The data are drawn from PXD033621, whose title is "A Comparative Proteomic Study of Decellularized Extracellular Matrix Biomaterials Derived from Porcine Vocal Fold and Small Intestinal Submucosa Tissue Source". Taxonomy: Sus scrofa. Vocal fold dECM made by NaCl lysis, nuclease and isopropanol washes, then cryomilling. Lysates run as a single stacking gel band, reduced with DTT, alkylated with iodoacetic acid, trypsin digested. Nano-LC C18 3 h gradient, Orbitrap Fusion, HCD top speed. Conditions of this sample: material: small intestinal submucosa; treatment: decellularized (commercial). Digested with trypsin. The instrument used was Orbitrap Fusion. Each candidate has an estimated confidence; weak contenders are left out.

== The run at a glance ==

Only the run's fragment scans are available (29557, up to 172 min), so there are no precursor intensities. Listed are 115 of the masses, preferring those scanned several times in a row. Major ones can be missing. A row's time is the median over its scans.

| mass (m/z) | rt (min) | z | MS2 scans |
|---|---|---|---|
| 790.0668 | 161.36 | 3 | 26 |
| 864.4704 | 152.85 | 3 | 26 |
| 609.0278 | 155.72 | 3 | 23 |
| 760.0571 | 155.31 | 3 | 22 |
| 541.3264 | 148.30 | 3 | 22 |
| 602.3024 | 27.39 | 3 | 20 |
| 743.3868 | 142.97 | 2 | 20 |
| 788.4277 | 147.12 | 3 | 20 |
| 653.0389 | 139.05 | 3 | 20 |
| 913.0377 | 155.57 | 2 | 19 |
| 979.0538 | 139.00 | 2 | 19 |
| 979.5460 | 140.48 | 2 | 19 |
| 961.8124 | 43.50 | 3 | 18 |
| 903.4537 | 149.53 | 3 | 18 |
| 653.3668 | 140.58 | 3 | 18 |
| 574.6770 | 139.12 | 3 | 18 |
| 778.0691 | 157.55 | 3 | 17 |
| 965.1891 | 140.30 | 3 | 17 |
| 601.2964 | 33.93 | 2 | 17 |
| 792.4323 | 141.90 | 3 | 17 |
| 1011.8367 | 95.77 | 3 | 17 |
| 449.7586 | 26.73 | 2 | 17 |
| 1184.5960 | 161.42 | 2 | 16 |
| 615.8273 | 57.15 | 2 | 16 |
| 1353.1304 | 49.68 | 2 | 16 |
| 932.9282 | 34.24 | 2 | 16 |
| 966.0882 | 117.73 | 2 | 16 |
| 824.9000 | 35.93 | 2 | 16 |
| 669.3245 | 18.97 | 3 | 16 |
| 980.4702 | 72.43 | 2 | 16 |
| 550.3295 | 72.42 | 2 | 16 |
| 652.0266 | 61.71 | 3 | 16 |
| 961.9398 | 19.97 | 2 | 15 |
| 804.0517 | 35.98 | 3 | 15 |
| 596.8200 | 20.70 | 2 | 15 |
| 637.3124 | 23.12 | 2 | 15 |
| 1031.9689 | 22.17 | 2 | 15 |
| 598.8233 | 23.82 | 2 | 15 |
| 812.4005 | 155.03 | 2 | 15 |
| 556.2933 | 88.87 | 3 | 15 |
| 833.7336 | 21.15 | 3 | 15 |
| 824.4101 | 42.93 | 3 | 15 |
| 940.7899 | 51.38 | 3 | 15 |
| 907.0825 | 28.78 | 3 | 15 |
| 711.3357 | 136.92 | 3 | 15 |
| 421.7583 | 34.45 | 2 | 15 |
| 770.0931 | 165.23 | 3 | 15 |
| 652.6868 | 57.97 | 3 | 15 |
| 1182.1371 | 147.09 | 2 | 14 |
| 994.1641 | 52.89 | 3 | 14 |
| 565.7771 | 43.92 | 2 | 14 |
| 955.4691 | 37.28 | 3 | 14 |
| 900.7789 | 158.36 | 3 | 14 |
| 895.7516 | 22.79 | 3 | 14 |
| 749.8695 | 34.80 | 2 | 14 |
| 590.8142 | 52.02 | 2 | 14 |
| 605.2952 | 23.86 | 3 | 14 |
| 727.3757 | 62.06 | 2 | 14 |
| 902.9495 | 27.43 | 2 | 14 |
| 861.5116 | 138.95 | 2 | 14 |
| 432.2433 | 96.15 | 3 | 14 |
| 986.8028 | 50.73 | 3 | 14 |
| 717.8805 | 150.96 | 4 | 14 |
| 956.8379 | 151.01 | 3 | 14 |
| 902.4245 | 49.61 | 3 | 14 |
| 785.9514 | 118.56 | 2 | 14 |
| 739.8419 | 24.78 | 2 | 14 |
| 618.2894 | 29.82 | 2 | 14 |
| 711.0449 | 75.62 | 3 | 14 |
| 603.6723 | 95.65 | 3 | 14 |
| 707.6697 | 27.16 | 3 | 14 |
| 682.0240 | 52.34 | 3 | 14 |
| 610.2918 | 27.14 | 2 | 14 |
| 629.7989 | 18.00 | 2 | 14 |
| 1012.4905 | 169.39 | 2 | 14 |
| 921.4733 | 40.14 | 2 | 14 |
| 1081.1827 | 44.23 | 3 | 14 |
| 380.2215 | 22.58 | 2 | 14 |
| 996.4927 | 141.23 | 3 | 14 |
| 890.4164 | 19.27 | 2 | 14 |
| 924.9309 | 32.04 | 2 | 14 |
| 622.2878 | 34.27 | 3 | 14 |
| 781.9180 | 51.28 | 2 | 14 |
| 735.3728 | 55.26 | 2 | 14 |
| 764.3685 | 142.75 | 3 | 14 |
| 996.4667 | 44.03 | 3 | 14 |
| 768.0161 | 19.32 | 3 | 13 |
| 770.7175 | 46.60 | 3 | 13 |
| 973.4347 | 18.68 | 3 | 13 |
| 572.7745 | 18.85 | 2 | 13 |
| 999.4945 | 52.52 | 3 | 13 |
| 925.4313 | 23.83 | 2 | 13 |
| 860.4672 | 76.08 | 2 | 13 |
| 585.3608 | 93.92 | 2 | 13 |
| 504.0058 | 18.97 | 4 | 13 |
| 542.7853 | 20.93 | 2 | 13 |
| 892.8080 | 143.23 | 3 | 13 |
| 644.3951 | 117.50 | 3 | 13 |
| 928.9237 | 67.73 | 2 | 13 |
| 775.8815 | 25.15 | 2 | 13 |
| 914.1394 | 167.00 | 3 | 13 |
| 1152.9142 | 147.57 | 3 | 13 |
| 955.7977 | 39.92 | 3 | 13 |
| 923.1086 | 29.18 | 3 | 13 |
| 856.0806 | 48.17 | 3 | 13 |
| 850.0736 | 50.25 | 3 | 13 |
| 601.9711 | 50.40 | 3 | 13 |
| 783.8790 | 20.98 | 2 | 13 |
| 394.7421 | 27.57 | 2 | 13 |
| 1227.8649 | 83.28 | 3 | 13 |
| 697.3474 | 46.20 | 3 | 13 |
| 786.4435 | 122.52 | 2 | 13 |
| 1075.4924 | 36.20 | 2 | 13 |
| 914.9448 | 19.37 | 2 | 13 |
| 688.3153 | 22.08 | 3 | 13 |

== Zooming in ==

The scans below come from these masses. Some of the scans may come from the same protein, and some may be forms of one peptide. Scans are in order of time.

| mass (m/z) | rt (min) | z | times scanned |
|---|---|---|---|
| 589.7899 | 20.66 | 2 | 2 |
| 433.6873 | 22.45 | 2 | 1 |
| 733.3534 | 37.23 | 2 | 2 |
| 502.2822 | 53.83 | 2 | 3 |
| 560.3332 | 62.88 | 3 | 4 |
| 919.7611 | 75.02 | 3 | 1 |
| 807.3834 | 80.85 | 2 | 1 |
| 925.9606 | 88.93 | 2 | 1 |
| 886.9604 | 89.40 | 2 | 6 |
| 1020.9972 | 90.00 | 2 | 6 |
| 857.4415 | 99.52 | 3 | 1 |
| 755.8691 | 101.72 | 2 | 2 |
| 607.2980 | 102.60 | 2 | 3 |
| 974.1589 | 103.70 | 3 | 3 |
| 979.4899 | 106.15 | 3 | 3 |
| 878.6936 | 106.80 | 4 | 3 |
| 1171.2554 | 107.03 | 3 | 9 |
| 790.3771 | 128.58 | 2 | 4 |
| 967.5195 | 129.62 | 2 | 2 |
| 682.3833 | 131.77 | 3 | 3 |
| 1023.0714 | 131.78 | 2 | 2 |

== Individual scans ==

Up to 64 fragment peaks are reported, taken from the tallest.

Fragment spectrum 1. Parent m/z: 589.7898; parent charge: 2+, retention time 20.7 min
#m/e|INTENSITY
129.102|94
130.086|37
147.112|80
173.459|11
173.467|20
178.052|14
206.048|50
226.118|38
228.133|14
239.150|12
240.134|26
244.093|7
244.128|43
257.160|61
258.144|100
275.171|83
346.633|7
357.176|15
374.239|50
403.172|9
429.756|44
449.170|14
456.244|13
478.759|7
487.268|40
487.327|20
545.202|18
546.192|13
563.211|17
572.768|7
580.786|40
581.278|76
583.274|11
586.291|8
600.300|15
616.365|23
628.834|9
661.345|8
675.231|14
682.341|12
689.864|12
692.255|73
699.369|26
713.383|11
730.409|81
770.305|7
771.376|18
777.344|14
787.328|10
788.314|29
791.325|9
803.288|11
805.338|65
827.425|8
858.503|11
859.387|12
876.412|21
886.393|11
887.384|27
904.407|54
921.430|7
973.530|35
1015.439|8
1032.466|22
Proposed peptides: not identified

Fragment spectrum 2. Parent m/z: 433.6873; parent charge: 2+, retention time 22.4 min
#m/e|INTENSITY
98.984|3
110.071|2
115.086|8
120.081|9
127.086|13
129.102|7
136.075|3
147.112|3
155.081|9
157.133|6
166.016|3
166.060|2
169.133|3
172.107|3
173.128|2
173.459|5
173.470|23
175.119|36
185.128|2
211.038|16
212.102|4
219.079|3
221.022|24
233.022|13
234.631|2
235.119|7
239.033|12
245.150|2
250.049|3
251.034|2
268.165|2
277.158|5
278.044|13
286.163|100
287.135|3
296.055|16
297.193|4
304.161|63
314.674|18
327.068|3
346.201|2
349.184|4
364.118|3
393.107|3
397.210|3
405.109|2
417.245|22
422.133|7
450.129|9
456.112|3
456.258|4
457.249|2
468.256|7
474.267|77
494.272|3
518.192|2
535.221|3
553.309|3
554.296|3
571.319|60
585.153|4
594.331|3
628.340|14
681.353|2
Proposed peptides:
1. C[Trioxidation]SGPGLER: strong
From: Filamin-A isoform 1 (A0A480K1P6)
Annotation:
| m/z | ion |
|---|---|
| 175.119 | y1 |
| 304.161 | y2 |
| 417.245 | y3 |
| 474.267 | y4 |
| 571.319 | y5 |
| 286.163 | y5(2+) |
| 628.340 | y6 |
| 314.674 | y6(2+) |
| 239.033 | b2 |
| 296.055 | b3 |
| 393.107 | b4 |
| 450.129 | b5 |
| 287.135 | y2-17 |
| 456.258 | y4-18 |
| 553.309 | y5-18 |
| 554.296 | y5-17 |
| 277.158 | y5-18(2+) |
| 349.184 | y7-18(2+) |
| 221.022 | b2-18 |
| 278.044 | b3-18 |
| 211.038 | a2 |
| 422.133 | a5 |
| 127.086 | GP-28 internal |
| 155.081 | GP internal |
| 212.102 | GPG internal |
| 268.165 | PGL internal |
| 397.210 | PGLE internal |

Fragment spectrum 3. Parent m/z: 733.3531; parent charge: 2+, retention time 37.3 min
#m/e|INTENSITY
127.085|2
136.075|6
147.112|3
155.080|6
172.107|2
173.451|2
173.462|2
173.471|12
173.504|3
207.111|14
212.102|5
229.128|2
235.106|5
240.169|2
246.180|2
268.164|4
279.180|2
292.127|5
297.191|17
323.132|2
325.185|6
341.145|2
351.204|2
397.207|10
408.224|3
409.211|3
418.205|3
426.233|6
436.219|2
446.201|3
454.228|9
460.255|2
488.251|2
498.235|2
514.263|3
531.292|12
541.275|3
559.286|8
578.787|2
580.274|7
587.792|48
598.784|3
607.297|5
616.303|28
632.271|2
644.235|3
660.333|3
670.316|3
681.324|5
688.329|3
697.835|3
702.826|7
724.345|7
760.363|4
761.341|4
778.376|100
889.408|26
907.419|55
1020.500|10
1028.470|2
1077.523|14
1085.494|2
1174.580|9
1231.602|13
Proposed peptides:
1. AYGPGIEPTGNM[Dioxidation]VK: strong
From: Filamin-A isoform 1 (A0A480K1P6)
Annotation:
| m/z | ion |
|---|---|
| 147.112 | y1 |
| 246.180 | y2 |
| 409.211 | y3 |
| 580.274 | y5 |
| 681.324 | y6 |
| 778.376 | y7 |
| 907.419 | y8 |
| 1020.500 | y9 |
| 1077.523 | y10 |
| 1174.580 | y11 |
| 587.792 | y11(2+) |
| 1231.602 | y12 |
| 616.303 | y12(2+) |
| 697.835 | y13(2+) |
| 235.106 | b2 |
| 292.127 | b3 |
| 446.201 | b5 |
| 559.286 | b6 |
| 688.329 | b7 |
| 760.363 | y7-18 |
| 761.341 | y7-17 |
| 889.408 | y8-18 |
| 578.787 | y11-18(2+) |
| 607.297 | y12-18(2+) |
| 541.275 | b6-18 |
| 670.316 | b7-18 |
| 207.111 | a2 |
| 418.205 | a5 |
| 531.292 | a6 |
| 660.333 | a7 |
| 724.345 | prec-18(2+) |
| 127.085 | GP-28 internal |
| 155.080 | GP internal |
| 212.102 | GPG internal |
| 268.164 | PGI internal |
| 325.185 | GPGI internal |
| 397.207 | PGIE internal |
| 632.271 | PTGNM[Dioxidation]V internal |
| 136.075 | immonium Y |

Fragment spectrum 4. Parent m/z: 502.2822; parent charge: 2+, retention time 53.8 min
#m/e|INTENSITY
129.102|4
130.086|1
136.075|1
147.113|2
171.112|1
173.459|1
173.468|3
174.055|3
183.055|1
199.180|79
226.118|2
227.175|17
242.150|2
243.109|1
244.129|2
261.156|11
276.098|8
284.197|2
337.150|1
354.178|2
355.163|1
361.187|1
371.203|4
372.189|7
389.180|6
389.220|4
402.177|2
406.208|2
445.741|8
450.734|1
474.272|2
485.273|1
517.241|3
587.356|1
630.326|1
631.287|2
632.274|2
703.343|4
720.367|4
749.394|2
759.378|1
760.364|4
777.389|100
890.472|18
Proposed peptides:
1. LLGW[Dioxidation]IQNK: strong
From: Filamin-A isoform 1 (A0A480K1P6)
Annotation:
| m/z | ion |
|---|---|
| 147.113 | y1 |
| 261.156 | y2 |
| 720.367 | y5 |
| 777.389 | y6 |
| 890.472 | y7 |
| 445.741 | y7(2+) |
| 227.175 | b2 |
| 284.197 | b3 |
| 129.102 | y1-18 |
| 130.086 | y1-17 |
| 244.129 | y2-17 |
| 371.203 | y3-18 |
| 372.189 | y3-17 |
| 485.273 | y4-17 |
| 703.343 | y5-17 |
| 760.364 | y6-17 |
| 199.180 | a2 |
| 171.112 | LG internal |
| 242.150 | IQ internal |
| 243.109 | QN internal |
| 276.098 | GW[Dioxidation] internal |
| 389.180 | LGW[Dioxidation] internal |
| 517.241 | GW[Dioxidation]IQ internal |

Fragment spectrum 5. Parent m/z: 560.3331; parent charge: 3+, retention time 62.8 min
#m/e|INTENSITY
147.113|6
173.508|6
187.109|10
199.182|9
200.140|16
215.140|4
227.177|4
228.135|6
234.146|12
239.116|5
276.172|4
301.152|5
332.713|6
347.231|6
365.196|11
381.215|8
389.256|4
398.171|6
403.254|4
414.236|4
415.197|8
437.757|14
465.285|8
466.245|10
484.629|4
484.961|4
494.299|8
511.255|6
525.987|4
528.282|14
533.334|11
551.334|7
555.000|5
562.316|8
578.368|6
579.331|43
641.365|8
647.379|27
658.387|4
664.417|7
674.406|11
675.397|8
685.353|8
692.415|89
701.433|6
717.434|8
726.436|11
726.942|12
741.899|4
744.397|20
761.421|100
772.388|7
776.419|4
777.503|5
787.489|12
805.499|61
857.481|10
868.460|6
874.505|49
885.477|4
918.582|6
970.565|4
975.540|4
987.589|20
Proposed peptides:
1. HLTLNLLSKEIELR: strong
From: RING-type E3 ubiquitin transferase (RC3H2, A0A287BMD1)
Annotation:
| m/z | ion |
|---|---|
| 874.505 | y7 |
| 437.757 | y7(2+) |
| 987.589 | y8 |
| 494.299 | y8(2+) |
| 465.285 | b4 |
| 579.331 | b5 |
| 692.415 | b6 |
| 805.499 | b7 |
| 403.254 | b7(2+) |
| 641.365 | y5-18 |
| 857.481 | y7-17 |
| 970.565 | y8-17 |
| 674.406 | b6-18 |
| 787.489 | b7-18 |
| 551.334 | a5 |
| 664.417 | a6 |
| 777.503 | a7 |
| 199.182 | LL-28 internal |
| 200.140 | LN-28 internal |
| 215.140 | LT internal |
| 227.177 | LL internal |
| 228.135 | LN internal |

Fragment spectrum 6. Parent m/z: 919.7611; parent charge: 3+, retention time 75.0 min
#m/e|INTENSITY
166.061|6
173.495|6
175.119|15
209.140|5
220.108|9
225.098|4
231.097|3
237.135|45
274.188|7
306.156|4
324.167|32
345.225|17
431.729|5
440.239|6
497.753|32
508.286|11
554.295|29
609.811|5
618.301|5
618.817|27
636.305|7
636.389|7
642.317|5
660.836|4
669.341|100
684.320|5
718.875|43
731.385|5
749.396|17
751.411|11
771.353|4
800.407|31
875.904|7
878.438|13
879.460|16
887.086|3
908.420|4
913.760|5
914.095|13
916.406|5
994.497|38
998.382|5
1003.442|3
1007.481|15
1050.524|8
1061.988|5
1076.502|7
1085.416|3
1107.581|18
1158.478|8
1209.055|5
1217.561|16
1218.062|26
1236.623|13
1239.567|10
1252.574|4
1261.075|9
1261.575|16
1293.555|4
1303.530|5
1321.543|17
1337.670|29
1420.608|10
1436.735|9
Proposed peptides:
1. VHSPSGALEEC[Trioxidation]YVTEIDQDKYAVR: strong
From: Filamin-A isoform 1 (A0A480K1P6)
Annotation:
| m/z | ion |
|---|---|
| 175.119 | y1 |
| 274.188 | y2 |
| 345.225 | y3 |
| 508.286 | y4 |
| 636.389 | y5 |
| 751.411 | y6 |
| 440.239 | y7(2+) |
| 994.497 | y8 |
| 497.753 | y8(2+) |
| 1107.581 | y9 |
| 554.295 | y9(2+) |
| 1236.623 | y10 |
| 618.817 | y10(2+) |
| 1337.670 | y11 |
| 669.341 | y11(2+) |
| 1436.735 | y12 |
| 718.875 | y12(2+) |
| 800.407 | y13(2+) |
| 875.904 | y14(2+) |
| 1217.561 | y21(2+) |
| 1261.075 | y22(2+) |
| 237.135 | b2 |
| 324.167 | b3 |
| 636.305 | b7 |
| 749.396 | b8 |
| 878.438 | b9 |
| 1007.481 | b10 |
| 1158.478 | b11 |
| 1321.543 | b12 |
| 1420.608 | b13 |
| 431.729 | y7-17(2+) |
| 609.811 | y10-18(2+) |
| 1209.055 | y21-17(2+) |
| 306.156 | b3-18 |
| 618.301 | b7-18 |
| 731.385 | b8-18 |
| 1303.530 | b12-18 |
| 209.140 | a2 |
| 913.760 | prec-18(3+) |
| 914.095 | prec-17(3+) |
| 225.098 | HS internal |
| 231.097 | TE internal |
| 1218.062 | y21(2+) M+1 |
| 1261.575 | y22(2+) M+1 |

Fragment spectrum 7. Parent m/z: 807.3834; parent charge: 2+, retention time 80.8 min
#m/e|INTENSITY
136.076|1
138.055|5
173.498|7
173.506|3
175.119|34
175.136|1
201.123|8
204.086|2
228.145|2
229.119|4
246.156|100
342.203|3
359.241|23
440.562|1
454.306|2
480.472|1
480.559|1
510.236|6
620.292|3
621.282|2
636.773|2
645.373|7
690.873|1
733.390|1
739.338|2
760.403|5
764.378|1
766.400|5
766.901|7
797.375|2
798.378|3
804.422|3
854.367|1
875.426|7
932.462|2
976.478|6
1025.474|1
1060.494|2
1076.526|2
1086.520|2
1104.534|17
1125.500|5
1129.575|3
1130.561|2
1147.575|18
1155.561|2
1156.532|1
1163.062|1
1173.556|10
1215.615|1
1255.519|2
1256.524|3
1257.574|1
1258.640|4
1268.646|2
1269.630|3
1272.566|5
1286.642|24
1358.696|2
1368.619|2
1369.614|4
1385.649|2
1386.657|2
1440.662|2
Proposed peptides:
1. DLLFRDDTQC[Trioxidation]LAR: strong
From: Serotransferrin (TF, P09571)
Annotation:
| m/z | ion |
|---|---|
| 175.119 | y1 |
| 246.156 | y2 |
| 359.241 | y3 |
| 510.236 | y4 |
| 739.338 | y6 |
| 854.367 | y7 |
| 1125.500 | y9 |
| 1272.566 | y10 |
| 1385.649 | y11 |
| 229.119 | b2 |
| 342.203 | b3 |
| 645.373 | b5 |
| 760.403 | b6 |
| 875.426 | b7 |
| 976.478 | b8 |
| 1104.534 | b9 |
| 1255.519 | b10 |
| 1368.619 | b11 |
| 228.145 | y2-18 |
| 1086.520 | b9-18 |
| 201.123 | a2 |
| 798.378 | prec-18(2+) |
| 1256.524 | b10 M+1 |
| 1369.614 | b11 M+1 |
| 1386.657 | y11 M+1 |

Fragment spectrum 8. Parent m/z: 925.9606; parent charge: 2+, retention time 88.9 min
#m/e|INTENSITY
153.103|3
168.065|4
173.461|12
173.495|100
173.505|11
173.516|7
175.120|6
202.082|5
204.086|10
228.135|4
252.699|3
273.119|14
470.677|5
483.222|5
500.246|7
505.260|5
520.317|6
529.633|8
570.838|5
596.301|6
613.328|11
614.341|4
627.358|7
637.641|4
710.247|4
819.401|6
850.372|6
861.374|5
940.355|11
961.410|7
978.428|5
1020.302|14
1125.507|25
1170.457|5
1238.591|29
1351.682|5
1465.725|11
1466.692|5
Proposed peptides:
1. SNALNIIFQTDETEQK: very strong
From: Complement C1s subcomponent (Q69DK8)
Annotation:
| m/z | ion |
|---|---|
| 505.260 | y4 |
| 850.372 | y7 |
| 978.428 | y8 |
| 1125.507 | y9 |
| 1238.591 | y10 |
| 1351.682 | y11 |
| 1465.725 | y12 |
| 202.082 | b2 |
| 273.119 | b3 |
| 500.246 | b5 |
| 613.328 | b6 |
| 961.410 | y8-17 |
| 483.222 | b5-17 |
| 596.301 | b6-17 |

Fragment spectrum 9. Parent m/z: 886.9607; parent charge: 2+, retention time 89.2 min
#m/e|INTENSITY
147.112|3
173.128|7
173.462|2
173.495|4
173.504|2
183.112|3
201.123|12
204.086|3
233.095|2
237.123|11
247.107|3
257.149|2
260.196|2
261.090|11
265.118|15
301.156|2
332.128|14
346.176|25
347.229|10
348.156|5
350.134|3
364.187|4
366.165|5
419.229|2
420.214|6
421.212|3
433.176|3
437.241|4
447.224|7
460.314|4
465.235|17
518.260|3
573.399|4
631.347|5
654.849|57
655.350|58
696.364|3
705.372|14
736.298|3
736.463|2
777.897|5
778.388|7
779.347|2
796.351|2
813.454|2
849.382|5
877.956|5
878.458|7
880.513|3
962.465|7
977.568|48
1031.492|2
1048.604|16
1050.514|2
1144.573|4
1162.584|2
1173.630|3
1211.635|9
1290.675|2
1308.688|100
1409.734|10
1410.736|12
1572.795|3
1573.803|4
Proposed peptides:
1. VTYTPM[Dioxidation]APGSYLISIK: strong
From: Filamin-A isoform 1 (A0A480K1P6)
Annotation:
| m/z | ion |
|---|---|
| 147.112 | y1 |
| 260.196 | y2 |
| 347.229 | y3 |
| 460.314 | y4 |
| 573.399 | y5 |
| 736.463 | y6 |
| 880.513 | y8 |
| 977.568 | y9 |
| 1048.604 | y10 |
| 1211.635 | y11 |
| 1308.688 | y12 |
| 654.849 | y12(2+) |
| 1409.734 | y13 |
| 705.372 | y13(2+) |
| 1572.795 | y14 |
| 201.123 | b2 |
| 364.187 | b3 |
| 465.235 | b4 |
| 796.351 | b7 |
| 1290.675 | y12-18 |
| 696.364 | y13-18(2+) |
| 777.897 | y14-18(2+) |
| 778.388 | y14-17(2+) |
| 183.112 | b2-18 |
| 346.176 | b3-18 |
| 447.224 | b4-18 |
| 173.128 | a2 |
| 437.241 | a4 |
| 877.956 | prec-18(2+) |
| 233.095 | PM[Dioxidation]-28 internal |
| 237.123 | TY-28 internal |
| 247.107 | TY-18 internal |
| 261.090 | PM[Dioxidation] internal |
| 265.118 | TY internal |
| 332.128 | PM[Dioxidation]A internal |
| 348.156 | TYT-18 internal |
| 366.165 | TYT internal |
| 433.176 | TPM[Dioxidation]A internal |
| 518.260 | PGSYL internal |
| 631.347 | PGSYLI internal |
| 655.350 | y12(2+) M+1 |
| 878.458 | prec-18(2+) M+1 |
| 1410.736 | y13 M+1 |
| 1573.803 | y14 M+1 |

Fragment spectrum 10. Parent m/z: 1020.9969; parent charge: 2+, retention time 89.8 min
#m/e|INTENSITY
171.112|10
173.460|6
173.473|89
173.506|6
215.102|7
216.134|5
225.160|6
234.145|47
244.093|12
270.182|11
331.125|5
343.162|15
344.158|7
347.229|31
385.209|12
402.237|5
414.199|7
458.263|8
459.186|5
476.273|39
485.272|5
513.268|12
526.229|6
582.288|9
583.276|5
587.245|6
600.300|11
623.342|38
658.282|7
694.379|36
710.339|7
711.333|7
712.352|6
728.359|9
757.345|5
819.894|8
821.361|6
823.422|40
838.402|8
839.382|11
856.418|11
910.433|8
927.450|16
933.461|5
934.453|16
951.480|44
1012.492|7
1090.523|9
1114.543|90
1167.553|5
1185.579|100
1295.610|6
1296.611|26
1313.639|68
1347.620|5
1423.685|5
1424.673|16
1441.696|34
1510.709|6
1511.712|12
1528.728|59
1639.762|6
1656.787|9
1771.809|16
Proposed peptides:
1. GIVDQSQQAYQEAFEISK: very strong
From: Tyrosine 3-monooxygenase/tryptophan 5-monooxygenase activation protein zeta (YWHAZ, A0A8D0K004)
Annotation:
| m/z | ion |
|---|---|
| 234.145 | y2 |
| 347.229 | y3 |
| 476.273 | y4 |
| 623.342 | y5 |
| 694.379 | y6 |
| 823.422 | y7 |
| 951.480 | y8 |
| 1114.543 | y9 |
| 1185.579 | y10 |
| 1313.639 | y11 |
| 1441.696 | y12 |
| 1528.728 | y13 |
| 1656.787 | y14 |
| 1771.809 | y15 |
| 171.112 | b2 |
| 270.182 | b3 |
| 385.209 | b4 |
| 513.268 | b5 |
| 600.300 | b6 |
| 728.359 | b7 |
| 856.418 | b8 |
| 927.450 | b9 |
| 1090.523 | b10 |
| 1347.620 | b12 |
| 216.134 | y2-18 |
| 458.263 | y4-18 |
| 933.461 | y8-18 |
| 934.453 | y8-17 |
| 1296.611 | y11-17 |
| 1423.685 | y12-18 |
| 1424.673 | y12-17 |
| 712.352 | y12-18(2+) |
| 1510.709 | y13-18 |
| 1511.712 | y13-17 |
| 1639.762 | y14-17 |
| 819.894 | y14-18(2+) |
| 582.288 | b6-18 |
| 583.276 | b6-17 |
| 711.333 | b7-17 |
| 838.402 | b8-18 |
| 910.433 | b9-17 |
| 485.272 | a5 |
| 1012.492 | prec-17(2+) |
| 215.102 | VD internal |
| 244.093 | DQ internal |
| 331.125 | DQS internal |
| 343.162 | VDQ internal |
| 344.158 | QSQ internal |
| 459.186 | DQSQ internal |

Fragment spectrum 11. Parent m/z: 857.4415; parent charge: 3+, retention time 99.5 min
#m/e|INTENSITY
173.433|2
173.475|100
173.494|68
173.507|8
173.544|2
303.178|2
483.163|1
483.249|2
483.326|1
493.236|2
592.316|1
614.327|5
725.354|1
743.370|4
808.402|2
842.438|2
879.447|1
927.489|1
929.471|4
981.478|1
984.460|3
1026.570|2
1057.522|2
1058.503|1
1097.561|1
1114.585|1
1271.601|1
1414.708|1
Proposed peptides:
1. AVFPQN[Deamidated]GLVVSSVDVQSVEPVDQR: strong
From: Major vault protein (MVP, A0A4X1TW99)
Annotation:
| m/z | ion |
|---|---|
| 303.178 | y2 |
| 614.327 | y5 |
| 743.370 | y6 |
| 842.438 | y7 |
| 929.471 | y8 |
| 1057.522 | y9 |
| 1271.601 | y11 |
| 927.489 | b9 |
| 1026.570 | b10 |
| 1414.708 | b14 |
| 725.354 | y6-18 |

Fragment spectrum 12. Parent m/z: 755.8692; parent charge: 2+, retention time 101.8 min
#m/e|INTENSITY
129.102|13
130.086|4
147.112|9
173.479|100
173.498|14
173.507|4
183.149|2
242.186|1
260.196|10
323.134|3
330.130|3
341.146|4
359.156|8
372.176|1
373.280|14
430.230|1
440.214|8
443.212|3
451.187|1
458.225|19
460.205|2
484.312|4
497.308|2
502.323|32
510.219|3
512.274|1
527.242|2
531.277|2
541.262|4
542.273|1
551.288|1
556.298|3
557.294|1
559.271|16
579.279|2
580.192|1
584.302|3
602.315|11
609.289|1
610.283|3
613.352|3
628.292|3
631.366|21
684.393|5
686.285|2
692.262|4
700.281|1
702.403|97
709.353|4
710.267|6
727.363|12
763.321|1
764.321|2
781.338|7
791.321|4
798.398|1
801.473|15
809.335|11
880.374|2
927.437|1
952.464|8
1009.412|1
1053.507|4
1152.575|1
Proposed peptides:
1. DDKVTC[Trioxidation]VAEELLK: strong
From: Serotransferrin (TF, P09571)
Annotation:
| m/z | ion |
|---|---|
| 147.112 | y1 |
| 260.196 | y2 |
| 373.280 | y3 |
| 502.323 | y4 |
| 631.366 | y5 |
| 702.403 | y6 |
| 801.473 | y7 |
| 952.464 | y8 |
| 1053.507 | y9 |
| 1152.575 | y10 |
| 359.156 | b3 |
| 458.225 | b4 |
| 559.271 | b5 |
| 710.267 | b6 |
| 809.335 | b7 |
| 880.374 | b8 |
| 1009.412 | b9 |
| 129.102 | y1-18 |
| 130.086 | y1-17 |
| 242.186 | y2-18 |
| 484.312 | y4-18 |
| 613.352 | y5-18 |
| 684.393 | y6-18 |
| 341.146 | b3-18 |
| 440.214 | b4-18 |
| 541.262 | b5-18 |
| 692.262 | b6-18 |
| 791.321 | b7-18 |
| 430.230 | a4 |
| 531.277 | a5 |
| 781.338 | a7 |
| 330.130 | AEE internal |
| 372.176 | EEL internal |
| 443.212 | AEEL internal |
| 451.187 | VTC[Trioxidation]V internal |

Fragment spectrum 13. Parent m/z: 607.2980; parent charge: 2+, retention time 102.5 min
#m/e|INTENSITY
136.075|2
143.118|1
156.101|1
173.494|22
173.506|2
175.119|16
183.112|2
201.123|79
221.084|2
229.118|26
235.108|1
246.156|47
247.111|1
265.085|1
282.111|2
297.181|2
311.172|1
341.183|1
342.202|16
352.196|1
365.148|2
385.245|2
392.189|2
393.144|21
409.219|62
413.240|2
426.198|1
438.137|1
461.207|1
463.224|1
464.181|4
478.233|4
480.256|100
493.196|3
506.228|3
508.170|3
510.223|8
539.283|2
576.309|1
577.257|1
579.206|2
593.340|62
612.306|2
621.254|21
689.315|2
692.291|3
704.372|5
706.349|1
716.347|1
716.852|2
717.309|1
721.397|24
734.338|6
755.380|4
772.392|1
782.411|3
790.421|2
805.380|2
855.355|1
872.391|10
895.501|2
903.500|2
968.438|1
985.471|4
Proposed peptides:
1. DIIC[Trioxidation]QIAYAR: strong
From: Large ribosomal subunit protein uL18 (A0A8D0TQL2)
Annotation:
| m/z | ion |
|---|---|
| 175.119 | y1 |
| 246.156 | y2 |
| 409.219 | y3 |
| 480.256 | y4 |
| 593.340 | y5 |
| 721.397 | y6 |
| 872.391 | y7 |
| 985.471 | y8 |
| 229.118 | b2 |
| 342.202 | b3 |
| 493.196 | b4 |
| 621.254 | b5 |
| 734.338 | b6 |
| 805.380 | b7 |
| 968.438 | b8 |
| 392.189 | y3-17 |
| 576.309 | y5-17 |
| 704.372 | y6-17 |
| 717.309 | b6-17 |
| 201.123 | a2 |
| 235.108 | AY internal |
| 265.085 | IC[Trioxidation] internal |
| 393.144 | IC[Trioxidation]Q internal |
| 464.181 | C[Trioxidation]QIA internal |
| 506.228 | IIC[Trioxidation]Q internal |
| 136.075 | immonium Y |

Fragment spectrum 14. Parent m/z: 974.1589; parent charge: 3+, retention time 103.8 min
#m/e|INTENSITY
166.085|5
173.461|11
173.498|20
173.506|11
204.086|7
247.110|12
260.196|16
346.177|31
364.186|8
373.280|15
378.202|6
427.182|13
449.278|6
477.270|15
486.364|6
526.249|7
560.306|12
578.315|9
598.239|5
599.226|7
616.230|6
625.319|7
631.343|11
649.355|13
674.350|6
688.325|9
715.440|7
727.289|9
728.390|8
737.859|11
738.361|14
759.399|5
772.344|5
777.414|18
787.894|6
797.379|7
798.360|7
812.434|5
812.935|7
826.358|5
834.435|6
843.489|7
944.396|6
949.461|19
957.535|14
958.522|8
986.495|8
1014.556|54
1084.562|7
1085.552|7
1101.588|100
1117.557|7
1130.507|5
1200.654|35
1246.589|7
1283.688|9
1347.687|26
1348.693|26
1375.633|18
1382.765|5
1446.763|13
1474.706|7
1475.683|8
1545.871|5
Proposed peptides:
1. VTYLTAQGDPAEEVVM[Oxidation]VSGNQNDLLLK: very strong
From: Collagen alpha-1(XIV) chain (A0A480IWV3)
Annotation:
| m/z | ion |
|---|---|
| 260.196 | y2 |
| 373.280 | y3 |
| 486.364 | y4 |
| 715.440 | y6 |
| 843.489 | y7 |
| 957.535 | y8 |
| 1014.556 | y9 |
| 1101.588 | y10 |
| 1200.654 | y11 |
| 1347.687 | y12 |
| 674.350 | y12(2+) |
| 1446.763 | y13 |
| 986.495 | y18(2+) |
| 364.186 | b3 |
| 477.270 | b4 |
| 578.315 | b5 |
| 649.355 | b6 |
| 777.414 | b7 |
| 834.435 | b8 |
| 949.461 | b9 |
| 1117.557 | b11 |
| 1246.589 | b12 |
| 1375.633 | b13 |
| 1474.706 | b14 |
| 1084.562 | y10-17 |
| 1283.688 | y12-64 |
| 1382.765 | y13-64 |
| 346.177 | b3-18 |
| 560.306 | b5-18 |
| 631.343 | b6-18 |
| 759.399 | b7-18 |
| 449.278 | a4 |
| 247.110 | VM[Oxidation] internal |
| 378.202 | TYL internal |
| 427.182 | PAEE internal |
| 526.249 | PAEEV internal |
| 625.319 | PAEEVV internal |
| 1348.693 | y12 M+1 |

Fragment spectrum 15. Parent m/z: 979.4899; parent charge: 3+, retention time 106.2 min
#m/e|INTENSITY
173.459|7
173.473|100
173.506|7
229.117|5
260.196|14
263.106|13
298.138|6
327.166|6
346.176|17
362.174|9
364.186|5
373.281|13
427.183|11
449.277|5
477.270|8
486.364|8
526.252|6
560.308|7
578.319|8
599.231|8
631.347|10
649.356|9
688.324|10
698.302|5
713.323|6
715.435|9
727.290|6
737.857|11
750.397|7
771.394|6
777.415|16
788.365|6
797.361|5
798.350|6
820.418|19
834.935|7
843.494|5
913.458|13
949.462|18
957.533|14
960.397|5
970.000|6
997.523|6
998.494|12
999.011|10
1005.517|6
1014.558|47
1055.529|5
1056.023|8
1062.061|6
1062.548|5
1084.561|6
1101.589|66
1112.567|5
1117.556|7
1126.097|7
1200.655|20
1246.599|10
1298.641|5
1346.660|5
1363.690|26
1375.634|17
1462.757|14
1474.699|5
Proposed peptides: not identified

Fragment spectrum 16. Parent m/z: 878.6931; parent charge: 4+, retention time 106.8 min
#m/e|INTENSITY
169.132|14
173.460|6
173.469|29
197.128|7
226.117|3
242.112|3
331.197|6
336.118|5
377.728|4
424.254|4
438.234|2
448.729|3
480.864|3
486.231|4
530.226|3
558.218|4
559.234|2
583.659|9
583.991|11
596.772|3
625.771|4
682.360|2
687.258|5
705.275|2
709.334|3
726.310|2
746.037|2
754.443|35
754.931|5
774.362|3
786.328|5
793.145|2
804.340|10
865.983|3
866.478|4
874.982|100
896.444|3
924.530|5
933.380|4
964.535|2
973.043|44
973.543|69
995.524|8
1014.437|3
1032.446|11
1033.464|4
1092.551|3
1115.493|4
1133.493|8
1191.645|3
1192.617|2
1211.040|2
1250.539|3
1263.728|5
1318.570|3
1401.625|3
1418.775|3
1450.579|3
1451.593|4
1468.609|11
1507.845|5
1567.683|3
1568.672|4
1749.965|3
Proposed peptides:
1. EEGPYEVEVTYDGVPVPGSPFPLEAVPPTKPSK: strong
From: Filamin-A isoform 1 (A0A480K1P6)
Annotation:
| m/z | ion |
|---|---|
| 331.197 | y3 |
| 754.443 | y7 |
| 377.728 | y7(2+) |
| 1263.728 | y12 |
| 1507.845 | y14 |
| 874.982 | y17(2+) |
| 583.659 | y17(3+) |
| 924.530 | y18(2+) |
| 973.043 | y19(2+) |
| 705.275 | b6 |
| 804.340 | b7 |
| 933.380 | b8 |
| 1032.446 | b9 |
| 1133.493 | b10 |
| 1468.609 | b13 |
| 1567.683 | b14 |
| 865.983 | y17-18(2+) |
| 866.478 | y17-17(2+) |
| 964.535 | y19-17(2+) |
| 558.218 | b5-18 |
| 687.258 | b6-18 |
| 786.328 | b7-18 |
| 1014.437 | b9-18 |
| 1115.493 | b10-18 |
| 1450.579 | b13-18 |
| 169.132 | VP-28 internal |
| 197.128 | VP internal |
| 242.112 | PGS internal |
| 336.118 | YDG internal |
| 424.254 | PPTK internal |
| 438.234 | PVPGS internal |
| 486.231 | PGSPF internal |
| 583.991 | y17(3+) M+1 |
| 973.543 | y19(2+) M+1 |
| 1451.593 | b13-18 M+1 |

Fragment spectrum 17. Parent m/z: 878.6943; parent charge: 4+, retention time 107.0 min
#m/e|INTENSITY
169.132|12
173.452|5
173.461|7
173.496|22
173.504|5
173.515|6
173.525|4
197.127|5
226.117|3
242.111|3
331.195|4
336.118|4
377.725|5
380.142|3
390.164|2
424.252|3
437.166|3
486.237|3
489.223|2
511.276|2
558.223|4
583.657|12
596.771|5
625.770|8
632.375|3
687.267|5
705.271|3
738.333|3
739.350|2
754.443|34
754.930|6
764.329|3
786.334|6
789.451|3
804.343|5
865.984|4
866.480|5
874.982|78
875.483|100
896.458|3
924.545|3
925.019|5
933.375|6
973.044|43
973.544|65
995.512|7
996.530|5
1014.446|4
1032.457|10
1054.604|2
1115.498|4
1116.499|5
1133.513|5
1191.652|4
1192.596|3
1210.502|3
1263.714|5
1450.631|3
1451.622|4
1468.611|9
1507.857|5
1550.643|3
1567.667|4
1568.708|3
Same precursor as scan 16 and at about the same time. Recurring here: scan 16's y3, y7, y7(2+), y12, y14, y17(2+), y17(3+) and y19(2+).
Proposed peptides:
1. EEGPYEVEVTYDGVPVPGSPFPLEAVPPTKPSK: strong
From: Filamin-A isoform 1 (A0A480K1P6)
Annotation:
| m/z | ion |
|---|---|
| 331.195 | y3 |
| 754.443 | y7 |
| 377.725 | y7(2+) |
| 924.545 | y9 |
| 1263.714 | y12 |
| 632.375 | y12(2+) |
| 1507.857 | y14 |
| 874.982 | y17(2+) |
| 583.657 | y17(3+) |
| 973.044 | y19(2+) |
| 705.271 | b6 |
| 804.343 | b7 |
| 933.375 | b8 |
| 1032.457 | b9 |
| 1133.513 | b10 |
| 1468.611 | b13 |
| 1567.667 | b14 |
| 865.984 | y17-18(2+) |
| 866.480 | y17-17(2+) |
| 558.223 | b5-18 |
| 687.267 | b6-18 |
| 786.334 | b7-18 |
| 1014.446 | b9-18 |
| 1115.498 | b10-18 |
| 169.132 | VP-28 internal |
| 197.127 | VP internal |
| 242.111 | PGS internal |
| 336.118 | YDG internal |
| 380.142 | TYD internal |
| 390.164 | PYE internal |
| 424.252 | PPTK internal |
| 437.166 | TYDG internal |
| 486.237 | PGSPF internal |
| 875.483 | y17(2+) M+1 |
| 973.544 | y19(2+) M+1 |
| 1116.499 | b10-18 M+1 |

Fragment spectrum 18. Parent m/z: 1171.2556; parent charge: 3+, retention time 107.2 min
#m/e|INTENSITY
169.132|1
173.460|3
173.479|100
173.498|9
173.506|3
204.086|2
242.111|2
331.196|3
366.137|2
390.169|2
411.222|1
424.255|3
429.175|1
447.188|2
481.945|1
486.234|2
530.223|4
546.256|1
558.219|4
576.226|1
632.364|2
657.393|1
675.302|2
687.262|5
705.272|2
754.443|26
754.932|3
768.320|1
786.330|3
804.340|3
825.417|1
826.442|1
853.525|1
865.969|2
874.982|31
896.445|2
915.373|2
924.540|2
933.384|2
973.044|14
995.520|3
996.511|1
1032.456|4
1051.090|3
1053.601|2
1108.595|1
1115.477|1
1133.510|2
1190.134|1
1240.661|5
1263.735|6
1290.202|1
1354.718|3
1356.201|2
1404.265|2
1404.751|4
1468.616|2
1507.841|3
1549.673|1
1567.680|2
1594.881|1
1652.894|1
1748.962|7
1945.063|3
Same neutral mass as scan 16, in a different charge state and at about the same time. Shared peaks include that scan's b13, b14, y3, y7, y12, y14, y17(2+) and y19(2+).
Proposed peptides:
1. EEGPYEVEVTYDGVPVPGSPFPLEAVPPTKPSK: very strong
From: Filamin-A isoform 1 (A0A480K1P6)
Annotation:
| m/z | ion |
|---|---|
| 331.196 | y3 |
| 657.393 | y6 |
| 754.443 | y7 |
| 853.525 | y8 |
| 924.540 | y9 |
| 1053.601 | y10 |
| 1263.735 | y12 |
| 632.364 | y12(2+) |
| 1507.841 | y14 |
| 1594.881 | y15 |
| 826.442 | y16(2+) |
| 1748.962 | y17 |
| 874.982 | y17(2+) |
| 1945.063 | y19 |
| 973.044 | y19(2+) |
| 1051.090 | y21(2+) |
| 1108.595 | y22(2+) |
| 1190.134 | y23(2+) |
| 1240.661 | y24(2+) |
| 1290.202 | y25(2+) |
| 1354.718 | y26(2+) |
| 1404.265 | y27(2+) |
| 576.226 | b5 |
| 705.272 | b6 |
| 804.340 | b7 |
| 933.384 | b8 |
| 1032.456 | b9 |
| 1133.510 | b10 |
| 1468.616 | b13 |
| 1567.680 | b14 |
| 865.969 | y17-18(2+) |
| 558.219 | b5-18 |
| 687.262 | b6-18 |
| 786.330 | b7-18 |
| 915.373 | b8-18 |
| 1115.477 | b10-18 |
| 1549.673 | b14-18 |
| 390.169 | PYE internal |
| 411.222 | PLEA internal |
| 424.255 | PPTK internal |
| 447.188 | EGPY internal |
| 486.234 | PGSPF internal |

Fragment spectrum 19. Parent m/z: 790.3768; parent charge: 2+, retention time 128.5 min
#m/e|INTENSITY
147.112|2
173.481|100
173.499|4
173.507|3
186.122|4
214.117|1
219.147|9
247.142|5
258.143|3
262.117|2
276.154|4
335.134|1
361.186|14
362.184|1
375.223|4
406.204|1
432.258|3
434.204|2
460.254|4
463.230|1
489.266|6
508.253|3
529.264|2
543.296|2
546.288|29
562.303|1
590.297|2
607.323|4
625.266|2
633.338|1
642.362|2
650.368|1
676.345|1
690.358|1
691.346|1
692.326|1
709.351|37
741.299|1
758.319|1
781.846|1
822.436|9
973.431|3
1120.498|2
Proposed peptides:
1. VFNVFC[Trioxidation]LYGNVEK: strong
From: Heterogeneous nuclear ribonucleoprotein L (HNRNPL, A0A4X1T2K0)
Annotation:
| m/z | ion |
|---|---|
| 147.112 | y1 |
| 276.154 | y2 |
| 375.223 | y3 |
| 489.266 | y4 |
| 546.288 | y5 |
| 709.351 | y6 |
| 822.436 | y7 |
| 973.431 | y8 |
| 1120.498 | y9 |
| 247.142 | b2 |
| 361.186 | b3 |
| 460.254 | b4 |
| 607.323 | b5 |
| 758.319 | b6 |
| 258.143 | y2-18 |
| 529.264 | y5-17 |
| 691.346 | y6-18 |
| 692.326 | y6-17 |
| 590.297 | b5-17 |
| 219.147 | a2 |
| 432.258 | a4 |
| 186.122 | NV-28 internal |
| 214.117 | NV internal |
| 262.117 | FN internal |
| 335.134 | YGN internal |
| 434.204 | YGNV internal |
| 508.253 | FNVF internal |

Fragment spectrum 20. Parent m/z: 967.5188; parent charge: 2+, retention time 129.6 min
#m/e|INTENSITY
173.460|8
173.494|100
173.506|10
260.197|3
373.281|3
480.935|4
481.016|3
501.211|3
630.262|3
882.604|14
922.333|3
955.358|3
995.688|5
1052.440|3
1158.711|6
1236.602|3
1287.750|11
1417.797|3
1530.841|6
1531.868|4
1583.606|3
Proposed peptides:
1. FGAQNEEM[Dioxidation]LPSILVLLK: weak
From: Coatomer subunit gamma (A0A8D0RMQ5), if the peptide is right
Annotation:
| m/z | ion |
|---|---|
| 260.197 | y2 |
| 373.281 | y3 |
| 882.604 | y8 |
| 995.688 | y9 |
| 1158.711 | y10 |
| 1287.750 | y11 |
| 1530.841 | y13 |
| 1052.440 | b9 |
| 501.211 | b5-17 |
| 630.262 | b6-17 |
| 922.333 | b8-17 |

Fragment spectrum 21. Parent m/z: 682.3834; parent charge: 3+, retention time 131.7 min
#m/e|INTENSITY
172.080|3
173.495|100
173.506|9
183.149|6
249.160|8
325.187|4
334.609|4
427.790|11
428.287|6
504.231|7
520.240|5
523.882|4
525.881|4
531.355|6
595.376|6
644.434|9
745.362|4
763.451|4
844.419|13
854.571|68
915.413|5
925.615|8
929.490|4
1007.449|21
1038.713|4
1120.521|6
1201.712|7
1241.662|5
Proposed peptides:
1. IYQDPQVM[Dioxidation]LAPLISIALK: weak
From: Phosphoglucomutase-1 (A0A480K2R3), if the peptide is right
Annotation:
| m/z | ion |
|---|---|
| 531.355 | y5 |
| 644.434 | y6 |
| 854.571 | y8 |
| 427.790 | y8(2+) |
| 925.615 | y9 |
| 1201.712 | y11 |
| 763.451 | y14(2+) |
| 520.240 | b4 |
| 745.362 | b6 |
| 844.419 | b7 |
| 1007.449 | b8 |
| 1120.521 | b9 |
| 249.160 | a2 |
| 325.187 | PQV internal |

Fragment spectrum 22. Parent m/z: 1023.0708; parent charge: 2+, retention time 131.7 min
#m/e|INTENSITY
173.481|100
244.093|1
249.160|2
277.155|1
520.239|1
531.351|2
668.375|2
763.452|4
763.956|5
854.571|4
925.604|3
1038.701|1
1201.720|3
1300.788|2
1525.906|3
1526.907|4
Proposed peptides:
1. IYQDPQVM[Dioxidation]LAPLISIALK: weak
From: Phosphoglucomutase-1 (A0A480K2R3), if the peptide is right
Annotation:
| m/z | ion |
|---|---|
| 531.351 | y5 |
| 854.571 | y8 |
| 925.604 | y9 |
| 1038.701 | y10 |
| 1201.720 | y11 |
| 1300.788 | y12 |
| 1525.906 | y14 |
| 763.452 | y14(2+) |
| 277.155 | b2 |
| 520.239 | b4 |
| 249.160 | a2 |
| 763.956 | y14(2+) M+1 |
| 1526.907 | y14 M+1 |

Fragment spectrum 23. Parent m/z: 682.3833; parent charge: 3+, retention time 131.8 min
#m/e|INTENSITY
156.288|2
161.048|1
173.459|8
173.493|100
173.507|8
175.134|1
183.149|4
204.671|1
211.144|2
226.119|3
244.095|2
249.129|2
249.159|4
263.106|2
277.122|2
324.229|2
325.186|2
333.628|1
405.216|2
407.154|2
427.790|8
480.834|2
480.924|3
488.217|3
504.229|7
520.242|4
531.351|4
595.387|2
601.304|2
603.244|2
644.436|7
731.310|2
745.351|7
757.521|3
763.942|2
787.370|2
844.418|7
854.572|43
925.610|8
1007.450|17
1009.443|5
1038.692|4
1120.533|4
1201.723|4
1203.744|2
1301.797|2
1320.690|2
Proposed peptides:
1. IYQDPQVM[Dioxidation]LAPLISIALK: strong
From: Phosphoglucomutase-1 (A0A480K2R3)
Annotation:
| m/z | ion |
|---|---|
| 531.351 | y5 |
| 644.436 | y6 |
| 757.521 | y7 |
| 854.572 | y8 |
| 427.790 | y8(2+) |
| 925.610 | y9 |
| 1038.692 | y10 |
| 1201.723 | y11 |
| 405.216 | b3 |
| 520.242 | b4 |
| 745.351 | b6 |
| 844.418 | b7 |
| 1007.450 | b8 |
| 1120.533 | b9 |
| 249.159 | a2 |
| 183.149 | PL-28 internal |
| 211.144 | PL internal |
| 226.119 | PQ internal |
| 244.095 | QD internal |
| 249.129 | M[Dioxidation]L-28 internal |
| 263.106 | VM[Dioxidation] internal |
| 277.122 | M[Dioxidation]L internal |
| 324.229 | PLI internal |
| 325.186 | PQV internal |
| 407.154 | YQD internal |
| 488.217 | PQVM[Dioxidation] internal |
| 601.304 | PQVM[Dioxidation]L internal |

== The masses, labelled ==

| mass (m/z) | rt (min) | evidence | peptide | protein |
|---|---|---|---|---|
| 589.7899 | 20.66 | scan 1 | not assigned | - |
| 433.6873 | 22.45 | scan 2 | C[Trioxidation]SGPGLER | Filamin-A isoform 1 (A0A480K1P6) |
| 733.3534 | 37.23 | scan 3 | AYGPGIEPTGNM[Dioxidation]VK | Filamin-A isoform 1 (A0A480K1P6) |
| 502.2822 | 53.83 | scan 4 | LLGW[Dioxidation]IQNK | Filamin-A isoform 1 (A0A480K1P6) |
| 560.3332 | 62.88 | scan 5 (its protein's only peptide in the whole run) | HLTLNLLSKEIELR | RC3H2 (rests on one peptide) |
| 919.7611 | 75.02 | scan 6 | VHSPSGALEEC[Trioxidation]YVTEIDQDKYAVR | Filamin-A isoform 1 (A0A480K1P6) |
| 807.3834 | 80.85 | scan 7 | DLLFRDDTQC[Trioxidation]LAR | TF |
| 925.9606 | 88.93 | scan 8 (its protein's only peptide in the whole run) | SNALNIIFQTDETEQK | Complement C1s subcomponent (Q69DK8) (rests on one peptide) |
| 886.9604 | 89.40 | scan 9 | VTYTPM[Dioxidation]APGSYLISIK | Filamin-A isoform 1 (A0A480K1P6) |
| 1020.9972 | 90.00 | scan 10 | GIVDQSQQAYQEAFEISK | YWHAZ |
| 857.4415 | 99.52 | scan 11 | AVFPQN[Deamidated]GLVVSSVDVQSVEPVDQR | MVP |
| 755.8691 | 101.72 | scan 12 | DDKVTC[Trioxidation]VAEELLK | TF |
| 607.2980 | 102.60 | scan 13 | DIIC[Trioxidation]QIAYAR | Large ribosomal subunit protein uL18 (A0A8D0TQL2) |
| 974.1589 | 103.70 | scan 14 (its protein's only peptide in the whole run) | VTYLTAQGDPAEEVVM[Oxidation]VSGNQNDLLLK | Collagen alpha-1(XIV) chain (A0A480IWV3) (rests on one peptide) |
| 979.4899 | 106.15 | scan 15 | not assigned | - |
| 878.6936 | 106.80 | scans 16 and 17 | EEGPYEVEVTYDGVPVPGSPFPLEAVPPTKPSK | Filamin-A isoform 1 (A0A480K1P6) |
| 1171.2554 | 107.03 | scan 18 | EEGPYEVEVTYDGVPVPGSPFPLEAVPPTKPSK | Filamin-A isoform 1 (A0A480K1P6) |
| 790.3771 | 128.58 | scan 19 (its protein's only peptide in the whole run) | VFNVFC[Trioxidation]LYGNVEK | HNRNPL (rests on one peptide) |
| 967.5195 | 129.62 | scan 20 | FGAQNEEM[Dioxidation]LPSILVLLK (only a guess) | Coatomer subunit gamma (A0A8D0RMQ5), if the peptide is right |
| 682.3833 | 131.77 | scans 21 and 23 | IYQDPQVM[Dioxidation]LAPLISIALK | Phosphoglucomutase-1 (A0A480K2R3) |
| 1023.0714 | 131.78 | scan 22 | IYQDPQVM[Dioxidation]LAPLISIALK (only a guess) | Phosphoglucomutase-1 (A0A480K2R3), if the peptide is right |

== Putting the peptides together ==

- Scans 2, 3, 4, 6, 9, 16, 17 and 18: 6 peptides of Filamin-A isoform 1 (A0A480K1P6). These scans cover residues 172-179, 286-299, 1037-1069, 1165-1172, 2360-2383 and 2477-2492 of its 2639 residues.
- Scans 7 and 12: 2 peptides of Serotransferrin (TF, P09571). These scans cover residues 600-612 and 637-649 of its 696 residues.